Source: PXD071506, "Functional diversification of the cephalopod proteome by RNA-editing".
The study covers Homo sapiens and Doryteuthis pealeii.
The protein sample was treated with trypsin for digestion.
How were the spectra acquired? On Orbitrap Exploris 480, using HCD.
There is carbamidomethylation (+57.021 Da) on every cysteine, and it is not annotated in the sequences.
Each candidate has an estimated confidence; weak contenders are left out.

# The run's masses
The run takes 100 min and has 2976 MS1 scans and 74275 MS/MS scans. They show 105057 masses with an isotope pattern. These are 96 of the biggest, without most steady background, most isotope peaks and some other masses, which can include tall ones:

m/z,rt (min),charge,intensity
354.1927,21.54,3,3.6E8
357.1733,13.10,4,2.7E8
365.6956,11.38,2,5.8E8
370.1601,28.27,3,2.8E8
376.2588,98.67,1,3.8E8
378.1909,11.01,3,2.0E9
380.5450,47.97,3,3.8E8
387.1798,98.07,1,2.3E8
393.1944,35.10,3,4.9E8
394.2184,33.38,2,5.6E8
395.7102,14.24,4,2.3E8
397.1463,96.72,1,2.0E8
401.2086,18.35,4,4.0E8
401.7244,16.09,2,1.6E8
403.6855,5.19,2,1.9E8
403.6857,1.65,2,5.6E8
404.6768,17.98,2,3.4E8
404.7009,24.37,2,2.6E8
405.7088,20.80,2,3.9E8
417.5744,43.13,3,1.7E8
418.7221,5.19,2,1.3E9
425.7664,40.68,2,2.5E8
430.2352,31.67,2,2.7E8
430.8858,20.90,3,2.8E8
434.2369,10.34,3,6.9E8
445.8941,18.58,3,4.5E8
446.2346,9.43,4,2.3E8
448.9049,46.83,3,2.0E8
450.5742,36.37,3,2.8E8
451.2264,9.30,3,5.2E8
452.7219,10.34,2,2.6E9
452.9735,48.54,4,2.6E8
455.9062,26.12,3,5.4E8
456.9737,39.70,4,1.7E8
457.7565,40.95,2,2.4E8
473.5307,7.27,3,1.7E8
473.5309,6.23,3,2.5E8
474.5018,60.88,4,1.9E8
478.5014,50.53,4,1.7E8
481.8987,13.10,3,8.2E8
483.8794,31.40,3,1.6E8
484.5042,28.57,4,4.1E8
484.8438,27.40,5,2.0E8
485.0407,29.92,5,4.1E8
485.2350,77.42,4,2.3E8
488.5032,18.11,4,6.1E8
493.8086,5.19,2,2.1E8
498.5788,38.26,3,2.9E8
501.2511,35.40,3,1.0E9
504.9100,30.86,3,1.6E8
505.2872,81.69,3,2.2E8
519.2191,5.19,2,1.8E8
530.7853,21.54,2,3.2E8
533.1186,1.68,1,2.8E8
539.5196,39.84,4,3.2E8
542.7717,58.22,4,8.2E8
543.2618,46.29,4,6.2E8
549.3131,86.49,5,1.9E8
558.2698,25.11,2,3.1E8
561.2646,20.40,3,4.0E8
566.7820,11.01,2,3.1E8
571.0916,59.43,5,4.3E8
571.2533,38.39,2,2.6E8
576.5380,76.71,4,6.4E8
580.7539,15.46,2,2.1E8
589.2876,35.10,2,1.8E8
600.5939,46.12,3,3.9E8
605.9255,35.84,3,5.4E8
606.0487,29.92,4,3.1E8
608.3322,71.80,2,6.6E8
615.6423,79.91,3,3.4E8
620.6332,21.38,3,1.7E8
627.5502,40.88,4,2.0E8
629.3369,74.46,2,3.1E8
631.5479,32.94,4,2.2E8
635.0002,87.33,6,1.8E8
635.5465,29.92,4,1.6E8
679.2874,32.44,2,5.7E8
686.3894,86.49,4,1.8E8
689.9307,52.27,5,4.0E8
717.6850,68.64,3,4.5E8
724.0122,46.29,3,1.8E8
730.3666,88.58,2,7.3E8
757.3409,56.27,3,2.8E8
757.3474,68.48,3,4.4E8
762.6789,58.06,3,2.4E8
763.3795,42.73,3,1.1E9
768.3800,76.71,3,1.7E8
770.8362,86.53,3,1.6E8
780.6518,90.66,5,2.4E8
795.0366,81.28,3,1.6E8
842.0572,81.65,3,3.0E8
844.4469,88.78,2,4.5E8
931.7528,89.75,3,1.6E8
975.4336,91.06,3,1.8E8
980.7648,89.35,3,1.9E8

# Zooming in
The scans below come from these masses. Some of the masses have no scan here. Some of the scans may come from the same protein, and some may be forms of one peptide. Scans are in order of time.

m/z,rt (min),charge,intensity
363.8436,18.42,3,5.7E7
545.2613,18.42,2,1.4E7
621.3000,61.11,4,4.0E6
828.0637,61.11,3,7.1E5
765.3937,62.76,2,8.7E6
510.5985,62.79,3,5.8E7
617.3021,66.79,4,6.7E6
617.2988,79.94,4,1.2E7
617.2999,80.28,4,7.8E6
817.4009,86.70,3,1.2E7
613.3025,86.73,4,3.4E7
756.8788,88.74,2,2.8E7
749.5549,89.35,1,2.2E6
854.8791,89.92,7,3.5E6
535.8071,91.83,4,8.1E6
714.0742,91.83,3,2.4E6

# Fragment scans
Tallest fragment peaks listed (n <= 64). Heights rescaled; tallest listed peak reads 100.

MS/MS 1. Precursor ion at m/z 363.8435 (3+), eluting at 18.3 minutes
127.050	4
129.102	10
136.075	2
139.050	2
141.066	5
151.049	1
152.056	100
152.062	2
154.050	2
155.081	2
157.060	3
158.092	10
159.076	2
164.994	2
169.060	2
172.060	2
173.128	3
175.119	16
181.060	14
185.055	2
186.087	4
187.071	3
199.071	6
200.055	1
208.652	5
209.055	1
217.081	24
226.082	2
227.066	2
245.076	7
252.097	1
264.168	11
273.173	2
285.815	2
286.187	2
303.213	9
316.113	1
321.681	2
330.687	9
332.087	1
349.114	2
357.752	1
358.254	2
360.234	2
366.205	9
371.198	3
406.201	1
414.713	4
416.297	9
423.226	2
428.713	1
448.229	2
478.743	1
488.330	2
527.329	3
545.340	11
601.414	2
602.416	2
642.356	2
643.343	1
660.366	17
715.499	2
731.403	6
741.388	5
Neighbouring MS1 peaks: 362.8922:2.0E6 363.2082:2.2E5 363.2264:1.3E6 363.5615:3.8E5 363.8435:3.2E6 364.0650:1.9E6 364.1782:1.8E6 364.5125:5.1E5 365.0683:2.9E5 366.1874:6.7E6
Proposed sequence: DENADEIKR
Reliability: secure
Protein: Non-muscle myosin II heavy chain (Q8SWQ7, Doryteuthis pealeii)
Peaks accounted for: 158.092 [y1-NH3], 159.076 [int. AD-CO], 175.119 [y1], 186.087 [int. NA], 187.071 [int. AD], 208.652 [y3(2+)], 217.081 [a2], 227.066 [b2-H2O], 245.076 [b2], 264.168 [y4-H2O(2+)], 273.173 [y4(2+)], 286.187 [y2-NH3], 303.213 [y2], 316.113 [int. ADE], 321.681 [y5-H2O(2+)], 330.687 [y5(2+)], 366.205 [y6(2+)], 414.713 [y7-NH3(2+)], 416.297 [y3], 423.226 [y7(2+)], 478.743 [y8-H2O(2+)], 527.329 [y4-H2O], 545.340 [y4], 642.356 [y5-H2O], 643.343 [y5-NH3], 660.366 [y5], 731.403 [y6]

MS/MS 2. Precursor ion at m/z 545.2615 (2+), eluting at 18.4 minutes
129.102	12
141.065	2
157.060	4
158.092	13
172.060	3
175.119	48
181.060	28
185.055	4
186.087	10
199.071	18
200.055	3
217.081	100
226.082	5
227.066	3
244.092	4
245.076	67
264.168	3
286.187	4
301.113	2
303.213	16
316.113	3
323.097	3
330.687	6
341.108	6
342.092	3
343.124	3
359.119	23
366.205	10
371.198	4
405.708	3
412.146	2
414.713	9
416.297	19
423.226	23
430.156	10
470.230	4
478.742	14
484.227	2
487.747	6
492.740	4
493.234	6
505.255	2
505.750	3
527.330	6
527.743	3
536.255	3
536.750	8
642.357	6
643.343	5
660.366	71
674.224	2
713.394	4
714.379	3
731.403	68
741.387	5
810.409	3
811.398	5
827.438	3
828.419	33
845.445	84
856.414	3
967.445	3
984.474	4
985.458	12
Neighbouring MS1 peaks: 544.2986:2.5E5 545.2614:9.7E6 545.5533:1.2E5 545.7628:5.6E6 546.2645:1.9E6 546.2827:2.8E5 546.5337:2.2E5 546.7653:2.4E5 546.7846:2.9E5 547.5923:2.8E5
Same neutral mass as scan 1, in a different charge state and at about the same time. The peaks in common include scan 1's y1, y2, y3, y5, y5(2+), y6, y6(2+) and y7(2+).
Proposed sequence: DENADEIKR
Reliability: secure
Protein: Non-muscle myosin II heavy chain (Q8SWQ7, Doryteuthis pealeii)
Peaks accounted for: 158.092 [y1-NH3], 175.119 [y1], 186.087 [int. NA], 217.081 [a2], 226.082 [int. EN-H2O], 227.066 [b2-H2O], 244.092 [int. EN], 245.076 [b2], 264.168 [y4-H2O(2+)], 286.187 [y2-NH3], 301.113 [int. NAD], 303.213 [y2], 316.113 [int. ADE], 330.687 [y5(2+)], 341.108 [b3-H2O], 342.092 [b3-NH3], 359.119 [b3], 366.205 [y6(2+)], 412.146 [b4-H2O], 414.713 [y7-NH3(2+)], 416.297 [y3], 423.226 [y7(2+)], 430.156 [b4], 478.742 [y8-H2O(2+)], 487.747 [y8(2+)], 527.330 [y4-H2O], 536.255 [parent-H2O(2+)], 536.750 [parent-NH3(2+)], 642.357 [y5-H2O], 643.343 [y5-NH3], 660.366 [y5], 674.224 [b6], 713.394 [y6-H2O], 714.379 [y6-NH3], 731.403 [y6], 827.438 [y7-H2O], 828.419 [y7-NH3], 845.445 [y7]

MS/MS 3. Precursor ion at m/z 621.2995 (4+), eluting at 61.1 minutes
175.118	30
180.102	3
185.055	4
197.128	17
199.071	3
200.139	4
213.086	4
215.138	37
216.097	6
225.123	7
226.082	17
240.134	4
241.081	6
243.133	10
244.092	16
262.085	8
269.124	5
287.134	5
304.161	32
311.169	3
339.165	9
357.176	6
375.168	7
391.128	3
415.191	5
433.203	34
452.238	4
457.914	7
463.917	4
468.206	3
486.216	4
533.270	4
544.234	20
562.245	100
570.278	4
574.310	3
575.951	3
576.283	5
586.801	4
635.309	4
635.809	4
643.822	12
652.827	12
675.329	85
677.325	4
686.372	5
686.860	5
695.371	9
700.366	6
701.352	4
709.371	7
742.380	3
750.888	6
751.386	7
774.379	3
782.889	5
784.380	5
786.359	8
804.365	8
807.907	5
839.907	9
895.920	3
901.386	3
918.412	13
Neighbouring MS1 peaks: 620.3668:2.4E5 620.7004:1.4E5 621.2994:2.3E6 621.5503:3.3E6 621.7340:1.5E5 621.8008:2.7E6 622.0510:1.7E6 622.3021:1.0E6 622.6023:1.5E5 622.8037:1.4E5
Proposed sequence: EINEKSTKIM(+15.99)NIM(+15.99)NELEEER
Reliability: secure
Protein: Non-muscle myosin II heavy chain (Q8SWQ7, Doryteuthis pealeii)
Peaks accounted for: 175.118 [y1], 215.138 [a2], 216.097 [int. NE-CO], 225.123 [b2-H2O], 226.082 [int. NE-H2O], 243.133 [b2], 244.092 [int. NE], 262.085 [int. M(+15.99)N], 287.134 [y2-NH3], 304.161 [y2], 339.165 [b3-H2O], 357.176 [b3], 375.168 [int. IM(+15.99)N], 391.128 [int. M(+15.99)NE], 415.191 [y3-H2O], 433.203 [y3], 468.206 [b4-H2O], 486.216 [b4], 544.234 [y4-H2O], 562.245 [y4], 586.801 [b10-H2O(2+)], 643.822 [b11-H2O(2+)], 652.827 [b11(2+)], 675.329 [y5], 700.366 [b12-H2O(2+)], 709.371 [b12(2+)], 774.379 [b13-NH3(2+)], 782.889 [b13(2+)], 784.380 [b7-H2O], 786.359 [y6-H2O], 804.365 [y6], 839.907 [b14(2+)], 895.920 [b15-NH3(2+)], 901.386 [y7-NH3], 918.412 [y7]

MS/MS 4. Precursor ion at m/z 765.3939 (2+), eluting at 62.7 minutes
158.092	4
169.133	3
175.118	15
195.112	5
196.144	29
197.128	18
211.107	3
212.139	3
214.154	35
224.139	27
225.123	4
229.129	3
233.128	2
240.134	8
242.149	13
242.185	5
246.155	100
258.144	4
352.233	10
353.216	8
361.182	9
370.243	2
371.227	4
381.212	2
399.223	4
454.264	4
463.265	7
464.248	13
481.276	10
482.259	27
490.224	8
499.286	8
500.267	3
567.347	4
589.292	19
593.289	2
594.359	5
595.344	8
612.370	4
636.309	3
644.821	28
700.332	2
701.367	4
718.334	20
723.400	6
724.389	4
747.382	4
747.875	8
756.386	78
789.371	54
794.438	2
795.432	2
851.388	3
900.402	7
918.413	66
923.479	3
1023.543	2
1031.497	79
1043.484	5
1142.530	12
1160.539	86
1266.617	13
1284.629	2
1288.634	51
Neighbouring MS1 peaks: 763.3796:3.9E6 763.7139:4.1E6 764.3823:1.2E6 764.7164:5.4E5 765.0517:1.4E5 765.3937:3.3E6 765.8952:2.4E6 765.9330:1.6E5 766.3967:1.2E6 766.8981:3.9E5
Proposed sequence: QLKELEAEVEDAR
Reliability: secure
Protein: Non-muscle myosin II heavy chain (Q8SWQ7, Doryteuthis pealeii)
Peaks accounted for: 158.092 [y1-NH3], 175.118 [y1], 214.154 [a2], 224.139 [b2-H2O], 225.123 [b2-NH3], 229.129 [y2-NH3], 240.134 [int. KE-H2O], 242.149 [b2], 242.185 [int. LK], 246.155 [y2], 258.144 [int. KE], 352.233 [b3-H2O], 353.216 [b3-NH3], 361.182 [y3], 370.243 [b3], 371.227 [int. LKE], 481.276 [b4-H2O], 482.259 [b4-NH3], 490.224 [y4], 499.286 [b4], 500.267 [int. KELE], 589.292 [y5], 594.359 [b5-H2O], 595.344 [b5-NH3], 612.370 [b5], 636.309 [y11-NH3(2+)], 644.821 [y11(2+)], 701.367 [y12(2+)], 718.334 [y6], 723.400 [b6-H2O], 724.389 [b6-NH3], 756.386 [parent-H2O(2+)], 789.371 [y7], 794.438 [b7-H2O], 900.402 [y8-H2O], 918.413 [y8], 923.479 [b8-H2O], 1031.497 [y9], 1142.530 [y10-H2O], 1160.539 [y10], 1266.617 [b11-H2O], 1284.629 [b11], 1288.634 [y11]

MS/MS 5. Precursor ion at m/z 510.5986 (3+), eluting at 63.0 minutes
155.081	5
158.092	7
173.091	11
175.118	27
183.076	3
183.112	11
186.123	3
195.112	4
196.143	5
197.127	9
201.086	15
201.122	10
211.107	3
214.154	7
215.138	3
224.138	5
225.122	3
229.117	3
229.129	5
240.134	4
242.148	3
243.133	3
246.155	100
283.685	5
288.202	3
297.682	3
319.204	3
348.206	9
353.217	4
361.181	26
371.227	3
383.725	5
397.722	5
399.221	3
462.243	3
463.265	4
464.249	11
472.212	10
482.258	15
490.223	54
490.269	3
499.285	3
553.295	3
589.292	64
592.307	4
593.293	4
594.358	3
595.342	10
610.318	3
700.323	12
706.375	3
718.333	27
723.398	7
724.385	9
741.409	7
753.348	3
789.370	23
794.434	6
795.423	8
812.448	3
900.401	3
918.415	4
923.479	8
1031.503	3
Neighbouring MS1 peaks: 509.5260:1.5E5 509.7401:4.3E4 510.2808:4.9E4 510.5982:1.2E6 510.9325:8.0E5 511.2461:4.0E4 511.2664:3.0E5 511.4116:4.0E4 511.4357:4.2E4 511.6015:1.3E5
Same neutral mass as scan 4, in a different charge state and at about the same time. Recurring here: that scan's y2, y3, y4, y5, y6, y7, y8 and y9.
Proposed sequence: QLKELEAEVEDAR
Reliability: secure
Protein: Non-muscle myosin II heavy chain (Q8SWQ7, Doryteuthis pealeii)
Peaks accounted for: 158.092 [y1-NH3], 173.091 [int. EA-CO], 175.118 [y1], 183.076 [int. EA-H2O], 201.086 [int. EA], 201.122 [int. EV-CO], 211.107 [int. EV-H2O], 214.154 [a2], 215.138 [int. EL-CO], 224.138 [b2-H2O], 225.122 [b2-NH3], 229.117 [int. EV], 229.129 [y2-NH3], 242.148 [b2], 243.133 [int. EL], 246.155 [y2], 297.682 [b5-H2O(2+)], 353.217 [b3-NH3], 361.181 [y3], 371.227 [int. LKE], 397.722 [b7-H2O(2+)], 462.243 [b8-H2O(2+)], 472.212 [y4-H2O], 482.258 [b4-NH3], 490.223 [y4], 499.285 [b4], 589.292 [y5], 594.358 [b5-H2O], 595.342 [b5-NH3], 700.323 [y6-H2O], 718.333 [y6], 723.398 [b6-H2O], 724.385 [b6-NH3], 741.409 [b6], 789.370 [y7], 794.434 [b7-H2O], 795.423 [b7-NH3], 812.448 [b7], 900.401 [y8-H2O], 918.415 [y8], 923.479 [b8-H2O], 1031.503 [y9]

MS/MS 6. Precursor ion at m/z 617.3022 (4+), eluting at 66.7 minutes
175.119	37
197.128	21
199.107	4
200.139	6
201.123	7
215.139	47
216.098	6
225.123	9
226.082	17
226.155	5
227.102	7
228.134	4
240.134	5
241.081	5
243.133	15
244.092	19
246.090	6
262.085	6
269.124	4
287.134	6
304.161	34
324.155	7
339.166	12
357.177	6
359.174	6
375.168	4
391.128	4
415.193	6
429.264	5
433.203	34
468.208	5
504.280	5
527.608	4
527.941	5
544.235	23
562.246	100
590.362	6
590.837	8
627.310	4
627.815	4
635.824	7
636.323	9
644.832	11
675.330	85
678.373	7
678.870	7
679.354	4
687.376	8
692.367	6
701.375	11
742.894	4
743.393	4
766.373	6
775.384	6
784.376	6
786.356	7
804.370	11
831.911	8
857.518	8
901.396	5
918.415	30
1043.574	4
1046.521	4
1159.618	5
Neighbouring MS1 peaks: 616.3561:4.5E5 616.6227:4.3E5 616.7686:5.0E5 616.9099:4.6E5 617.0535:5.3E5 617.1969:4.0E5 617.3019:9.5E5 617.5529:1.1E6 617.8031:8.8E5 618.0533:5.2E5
Against scan 3, this peptide measures about 15.99 Da lighter. Recurring here: that scan's b3, y1, y2, y3, y4, y5, y6 and y7. Shifted by that mass, divided by the ion's charge: scan 3's b11(2+) to 644.832, b12(2+) to 701.375, b14(2+) to 831.911.
Proposed sequence: EINEKSTKIMNIM(+15.99)NELEEER
Reliability: probable
Protein: Non-muscle myosin II heavy chain (Q8SWQ7, Doryteuthis pealeii)
Peaks accounted for: 175.119 [y1], 200.139 [int. IN-CO], 215.139 [a2], 216.098 [int. NE-CO], 225.123 [b2-H2O], 226.082 [int. NE-H2O], 228.134 [int. IN], 243.133 [b2], 244.092 [int. NE], 246.090 [int. MN], 262.085 [int. M(+15.99)N], 287.134 [y2-NH3], 304.161 [y2], 339.166 [b3-H2O], 357.177 [b3], 359.174 [int. IMN], 375.168 [int. NIM(+15.99)], 391.128 [int. M(+15.99)NE], 415.193 [y3-H2O], 433.203 [y3], 468.208 [b4-H2O], 544.235 [y4-H2O], 562.246 [y4], 635.824 [b11-H2O(2+)], 636.323 [b11-NH3(2+)], 644.832 [b11(2+)], 675.330 [y5], 692.367 [b12-H2O(2+)], 701.375 [b12(2+)], 766.373 [b13-NH3(2+)], 784.376 [b7-H2O], 786.356 [y6-H2O], 804.370 [y6], 831.911 [b14(2+)], 901.396 [y7-NH3], 918.415 [y7], 1043.574 [b9]

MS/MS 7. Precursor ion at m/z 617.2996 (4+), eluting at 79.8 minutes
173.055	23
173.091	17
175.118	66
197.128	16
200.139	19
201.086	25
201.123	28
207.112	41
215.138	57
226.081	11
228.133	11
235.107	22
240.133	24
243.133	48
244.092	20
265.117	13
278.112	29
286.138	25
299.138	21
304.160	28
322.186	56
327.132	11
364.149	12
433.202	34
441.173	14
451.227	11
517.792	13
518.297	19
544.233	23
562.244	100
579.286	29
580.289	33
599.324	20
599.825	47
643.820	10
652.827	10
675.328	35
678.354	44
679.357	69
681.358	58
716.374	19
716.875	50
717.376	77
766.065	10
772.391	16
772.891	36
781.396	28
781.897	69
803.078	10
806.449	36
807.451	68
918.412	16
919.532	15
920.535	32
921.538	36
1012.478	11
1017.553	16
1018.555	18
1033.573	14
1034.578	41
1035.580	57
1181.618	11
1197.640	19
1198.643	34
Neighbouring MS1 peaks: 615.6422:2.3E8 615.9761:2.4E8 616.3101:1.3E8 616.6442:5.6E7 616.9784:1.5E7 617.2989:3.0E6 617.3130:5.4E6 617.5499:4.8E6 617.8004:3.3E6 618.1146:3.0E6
The same precursor as scan 6, but 13 min later. A modification may sit on another residue here, which would move the fragments between the two sites. The peaks in common include scan 6's b2, y1, y2, y3, y4, y5 and y7.
Proposed sequence: EINEKSTKIM(+15.99)NIMNELEEER
Reliability: favoured
Could also be: EINEKSTKIMNIM(+15.99)NELEEER (outside chance)
The fragments leave the site open.
Protein: Non-muscle myosin II heavy chain (Q8SWQ7, Doryteuthis pealeii)
Peaks accounted for (top candidate): 175.118 [y1], 215.138 [a2], 243.133 [b2], 304.160 [y2], 433.202 [y3], 544.233 [y4-H2O], 562.244 [y4], 643.820 [b11-H2O(2+)], 652.827 [b11(2+)], 675.328 [y5], 918.412 [y7]

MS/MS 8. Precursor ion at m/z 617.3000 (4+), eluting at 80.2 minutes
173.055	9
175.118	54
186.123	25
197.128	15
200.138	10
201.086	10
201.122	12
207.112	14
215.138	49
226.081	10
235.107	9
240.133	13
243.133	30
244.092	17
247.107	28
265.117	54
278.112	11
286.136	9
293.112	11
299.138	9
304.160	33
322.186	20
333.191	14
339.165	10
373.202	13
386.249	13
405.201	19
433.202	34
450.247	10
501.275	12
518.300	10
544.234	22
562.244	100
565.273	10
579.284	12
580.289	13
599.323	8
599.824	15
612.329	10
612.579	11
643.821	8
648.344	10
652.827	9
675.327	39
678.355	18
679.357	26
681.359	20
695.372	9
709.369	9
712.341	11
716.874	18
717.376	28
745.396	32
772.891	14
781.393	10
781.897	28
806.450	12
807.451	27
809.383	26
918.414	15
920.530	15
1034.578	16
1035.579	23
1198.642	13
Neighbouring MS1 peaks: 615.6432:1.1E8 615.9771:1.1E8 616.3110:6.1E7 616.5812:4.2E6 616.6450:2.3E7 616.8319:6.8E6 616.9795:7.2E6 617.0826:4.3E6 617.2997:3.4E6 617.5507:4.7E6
Same precursor as scan 6, but 13 min later. A modification may sit on another residue here, which would move the fragments between the two sites. Recurring here: that scan's b2, y1, y2, y3, y4, y5 and y7.
Proposed sequence: EINEKSTKIM(+15.99)NIMNELEEER
Reliability: probable
Protein: Non-muscle myosin II heavy chain (Q8SWQ7, Doryteuthis pealeii)
Peaks accounted for: 175.118 [y1], 215.138 [a2], 243.133 [b2], 304.160 [y2], 339.165 [b3-H2O], 433.202 [y3], 544.234 [y4-H2O], 562.244 [y4], 643.821 [b11-H2O(2+)], 652.827 [b11(2+)], 675.327 [y5], 709.369 [b12(2+)], 918.414 [y7]

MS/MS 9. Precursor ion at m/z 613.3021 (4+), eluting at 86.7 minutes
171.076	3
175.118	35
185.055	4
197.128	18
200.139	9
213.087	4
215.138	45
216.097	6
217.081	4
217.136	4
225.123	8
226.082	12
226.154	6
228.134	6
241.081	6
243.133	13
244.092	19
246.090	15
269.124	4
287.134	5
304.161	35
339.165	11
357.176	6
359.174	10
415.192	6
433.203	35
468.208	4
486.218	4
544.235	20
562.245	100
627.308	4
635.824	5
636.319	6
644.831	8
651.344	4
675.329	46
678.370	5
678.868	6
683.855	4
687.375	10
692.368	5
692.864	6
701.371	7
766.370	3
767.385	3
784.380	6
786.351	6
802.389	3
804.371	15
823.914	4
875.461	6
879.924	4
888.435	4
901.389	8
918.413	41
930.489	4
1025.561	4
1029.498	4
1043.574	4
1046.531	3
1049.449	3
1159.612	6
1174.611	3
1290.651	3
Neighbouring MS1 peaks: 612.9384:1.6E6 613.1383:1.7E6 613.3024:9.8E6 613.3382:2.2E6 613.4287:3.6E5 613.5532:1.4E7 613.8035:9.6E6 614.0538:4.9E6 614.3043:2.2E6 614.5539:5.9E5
Compared with scan 8, this peptide measures about 15.99 Da lighter. The peaks in common include scan 8's b2, y1, y2, y3, y4, y5 and y7. Shifted by that mass, divided by the ion's charge: scan 8's b11(2+) to 644.831, b12(2+) to 701.371.
Proposed sequence: EINEKSTKIMNIMNELEEER
Reliability: secure
Protein: Non-muscle myosin II heavy chain (Q8SWQ7, Doryteuthis pealeii)
Peaks accounted for: 175.118 [y1], 200.139 [int. IN-CO], 215.138 [a2], 216.097 [int. NE-CO], 225.123 [b2-H2O], 226.082 [int. NE-H2O], 228.134 [int. IN], 243.133 [b2], 244.092 [int. NE], 246.090 [int. MN], 287.134 [y2-NH3], 304.161 [y2], 339.165 [b3-H2O], 357.176 [b3], 359.174 [int. IMN], 415.192 [y3-H2O], 433.203 [y3], 468.208 [b4-H2O], 486.218 [b4], 544.235 [y4-H2O], 562.245 [y4], 635.824 [b11-H2O(2+)], 636.319 [b11-NH3(2+)], 644.831 [b11(2+)], 675.329 [y5], 692.368 [b12-H2O(2+)], 692.864 [b12-NH3(2+)], 701.371 [b12(2+)], 784.380 [b7-H2O], 802.389 [b7], 804.371 [y6], 823.914 [b14(2+)], 879.924 [b15-NH3(2+)], 888.435 [b15(2+)], 901.389 [y7-NH3], 918.413 [y7], 930.489 [b8], 1025.561 [b9-H2O], 1043.574 [b9], 1049.449 [y8], 1174.611 [b10]

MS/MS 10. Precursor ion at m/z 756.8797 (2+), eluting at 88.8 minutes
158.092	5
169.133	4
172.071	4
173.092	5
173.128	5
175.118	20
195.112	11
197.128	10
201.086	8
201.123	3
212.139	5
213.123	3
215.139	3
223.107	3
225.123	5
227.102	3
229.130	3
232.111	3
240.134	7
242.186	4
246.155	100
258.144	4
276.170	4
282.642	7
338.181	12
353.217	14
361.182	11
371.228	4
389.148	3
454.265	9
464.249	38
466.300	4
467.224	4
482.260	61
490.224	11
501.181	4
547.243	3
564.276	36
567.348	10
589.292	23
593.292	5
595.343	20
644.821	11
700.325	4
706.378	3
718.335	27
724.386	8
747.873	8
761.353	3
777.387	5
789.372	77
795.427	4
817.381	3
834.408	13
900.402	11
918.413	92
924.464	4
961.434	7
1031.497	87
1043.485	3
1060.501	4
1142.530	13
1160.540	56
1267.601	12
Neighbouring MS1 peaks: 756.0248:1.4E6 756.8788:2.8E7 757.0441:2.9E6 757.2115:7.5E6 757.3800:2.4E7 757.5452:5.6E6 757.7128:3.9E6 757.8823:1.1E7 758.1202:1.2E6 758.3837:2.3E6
Against scan 4, the neutral mass is about 17.03 Da lighter. Shared peaks include scan 4's y4, y5, y6, y7, y8, y9, y10 and y11(2+). Moved by the same mass: that scan's b2 to 225.123, b3 to 353.217, b4 to 482.260, b5 to 595.343, b11 to 1267.601.
Proposed sequence: (-17.03)-QLKELEAEVEDAR
Reliability: secure
Protein: Non-muscle myosin II heavy chain (Q8SWQ7, Doryteuthis pealeii)
Peaks accounted for: 158.092 [y1-NH3], 173.092 [int. EA-CO], 175.118 [y1], 197.128 [a2], 201.086 [int. EA], 225.123 [b2], 229.130 [y2-NH3], 240.134 [int. KE-H2O], 242.186 [int. LK], 246.155 [y2], 258.144 [int. KE], 353.217 [b3], 361.182 [y3], 371.228 [int. LKE], 454.265 [a4], 464.249 [b4-H2O], 482.260 [b4], 490.224 [y4], 567.348 [a5], 589.292 [y5], 595.343 [b5], 644.821 [y11(2+)], 700.325 [y6-H2O], 706.378 [b6-H2O], 718.335 [y6], 724.386 [b6], 747.873 [parent-H2O(2+)], 789.372 [y7], 795.427 [b7], 900.402 [y8-H2O], 918.413 [y8], 924.464 [b8], 1031.497 [y9], 1142.530 [y10-H2O], 1160.540 [y10], 1267.601 [b11]

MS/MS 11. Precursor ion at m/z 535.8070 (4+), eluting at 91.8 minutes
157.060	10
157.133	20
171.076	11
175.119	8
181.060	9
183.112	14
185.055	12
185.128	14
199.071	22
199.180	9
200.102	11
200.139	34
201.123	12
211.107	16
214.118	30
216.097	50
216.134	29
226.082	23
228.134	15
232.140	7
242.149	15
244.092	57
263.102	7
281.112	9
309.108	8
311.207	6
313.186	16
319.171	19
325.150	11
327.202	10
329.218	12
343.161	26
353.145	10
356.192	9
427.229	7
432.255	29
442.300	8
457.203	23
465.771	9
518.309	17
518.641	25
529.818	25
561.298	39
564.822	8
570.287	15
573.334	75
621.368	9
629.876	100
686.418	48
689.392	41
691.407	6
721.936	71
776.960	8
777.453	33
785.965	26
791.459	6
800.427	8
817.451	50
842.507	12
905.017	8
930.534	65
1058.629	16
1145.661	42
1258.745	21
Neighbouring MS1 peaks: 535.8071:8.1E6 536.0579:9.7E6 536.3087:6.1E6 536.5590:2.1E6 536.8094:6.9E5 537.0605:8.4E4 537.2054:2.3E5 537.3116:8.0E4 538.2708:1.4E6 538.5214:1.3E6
Proposed sequence: NEVNLQAIISKLQKELSGR
Reliability: secure
Protein: Non-muscle myosin II heavy chain (Q8SWQ7, Doryteuthis pealeii)
Peaks accounted for: 157.133 [int. AI-CO], 175.119 [y1], 183.112 [int. IS-H2O], 185.128 [int. AI], 200.102 [int. QA], 200.139 [int. NL-CO], 201.123 [int. IS], 214.118 [int. VN], 216.097 [a2], 216.134 [int. SK], 226.082 [b2-H2O], 228.134 [int. NL], 232.140 [y2], 242.149 [int. LQ], 244.092 [b2], 311.207 [int. ISK-H2O], 313.186 [int. LQA], 319.171 [y3], 325.150 [b3-H2O], 327.202 [int. VNL], 329.218 [int. ISK], 343.161 [b3], 356.192 [int. NLQ], 427.229 [int. NLQA], 432.255 [y4], 442.300 [int. IISK], 457.203 [b4], 465.771 [y8(2+)], 529.818 [y9(2+)], 561.298 [y5], 564.822 [y10-NH3(2+)], 570.287 [b5], 573.334 [y10(2+)], 621.368 [y11-NH3(2+)], 629.876 [y11(2+)], 686.418 [y12(2+)], 689.392 [y6], 721.936 [y13(2+)], 776.960 [y14-H2O(2+)], 777.453 [y14-NH3(2+)], 785.965 [y14(2+)], 800.427 [y7-NH3], 817.451 [y7], 842.507 [y15(2+)], 930.534 [y8], 1058.629 [y9], 1145.661 [y10], 1258.745 [y11]

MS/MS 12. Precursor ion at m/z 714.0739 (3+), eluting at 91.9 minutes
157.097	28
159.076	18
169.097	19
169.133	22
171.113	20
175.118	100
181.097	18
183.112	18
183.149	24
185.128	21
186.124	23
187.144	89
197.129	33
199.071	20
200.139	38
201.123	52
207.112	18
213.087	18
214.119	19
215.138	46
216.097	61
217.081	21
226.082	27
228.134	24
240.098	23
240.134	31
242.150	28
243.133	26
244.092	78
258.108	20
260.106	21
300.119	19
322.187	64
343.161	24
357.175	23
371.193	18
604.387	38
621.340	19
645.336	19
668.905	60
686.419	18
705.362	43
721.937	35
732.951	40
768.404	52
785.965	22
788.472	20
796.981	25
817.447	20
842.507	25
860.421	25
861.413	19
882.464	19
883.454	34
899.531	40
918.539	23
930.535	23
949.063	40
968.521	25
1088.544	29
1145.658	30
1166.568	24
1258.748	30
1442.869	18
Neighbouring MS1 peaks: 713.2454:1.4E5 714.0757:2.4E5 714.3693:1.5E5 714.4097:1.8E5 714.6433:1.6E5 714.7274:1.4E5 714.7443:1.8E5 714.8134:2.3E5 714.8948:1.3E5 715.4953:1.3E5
Same neutral mass as scan 11, at another charge and at about the same time. Recurring here: that scan's y7, y8, y10, y11, y12(2+), y13(2+), y14(2+) and y15(2+).
Proposed sequence: NEVNLQAIISKLQKELSGR
Reliability: secure
Protein: Non-muscle myosin II heavy chain (Q8SWQ7, Doryteuthis pealeii)
Peaks accounted for: 175.118 [y1], 216.097 [a2], 226.082 [b2-H2O], 244.092 [b2], 343.161 [b3], 686.419 [y12(2+)], 721.937 [y13(2+)], 785.965 [y14(2+)], 817.447 [y7], 842.507 [y15(2+)], 882.464 [b8], 899.531 [y16(2+)], 930.535 [y8], 949.063 [y17(2+)], 1145.658 [y10], 1258.748 [y11], 1442.869 [y13]

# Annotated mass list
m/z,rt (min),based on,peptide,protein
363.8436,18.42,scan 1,DENADEIKR,Non-muscle myosin II heavy chain (Q8SWQ7)
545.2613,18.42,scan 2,DENADEIKR,Non-muscle myosin II heavy chain (Q8SWQ7)
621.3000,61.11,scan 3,EINEKSTKIM(+15.99)NIM(+15.99)NELEEER,Non-muscle myosin II heavy chain (Q8SWQ7)
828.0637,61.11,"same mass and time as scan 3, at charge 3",EINEKSTKIM(+15.99)NIM(+15.99)NELEEER,Non-muscle myosin II heavy chain (Q8SWQ7)
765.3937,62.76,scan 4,QLKELEAEVEDAR,Non-muscle myosin II heavy chain (Q8SWQ7)
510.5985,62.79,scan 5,QLKELEAEVEDAR,Non-muscle myosin II heavy chain (Q8SWQ7)
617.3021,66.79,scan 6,EINEKSTKIMNIM(+15.99)NELEEER,Non-muscle myosin II heavy chain (Q8SWQ7)
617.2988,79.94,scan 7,EINEKSTKIM(+15.99)NIMNELEEER (site uncertain),Non-muscle myosin II heavy chain (Q8SWQ7)
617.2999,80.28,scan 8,EINEKSTKIM(+15.99)NIMNELEEER,Non-muscle myosin II heavy chain (Q8SWQ7)
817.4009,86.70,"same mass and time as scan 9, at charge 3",EINEKSTKIMNIMNELEEER,Non-muscle myosin II heavy chain (Q8SWQ7)
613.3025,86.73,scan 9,EINEKSTKIMNIMNELEEER,Non-muscle myosin II heavy chain (Q8SWQ7)
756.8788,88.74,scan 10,(-17.03)-QLKELEAEVEDAR,Non-muscle myosin II heavy chain (Q8SWQ7)
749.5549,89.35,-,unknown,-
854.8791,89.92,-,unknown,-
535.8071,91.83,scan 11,NEVNLQAIISKLQKELSGR,Non-muscle myosin II heavy chain (Q8SWQ7)
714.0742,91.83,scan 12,NEVNLQAIISKLQKELSGR,Non-muscle myosin II heavy chain (Q8SWQ7)

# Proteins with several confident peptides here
- Scans 1, 2, 3, 4, 5, 6, 7, 8, 9, 10, 11 and 12: 4 peptides of Non-muscle myosin II heavy chain (Q8SWQ7, Doryteuthis pealeii). These scans cover residues 1478-1497, 1566-1593 and 1598-1610 of its 1964 residues.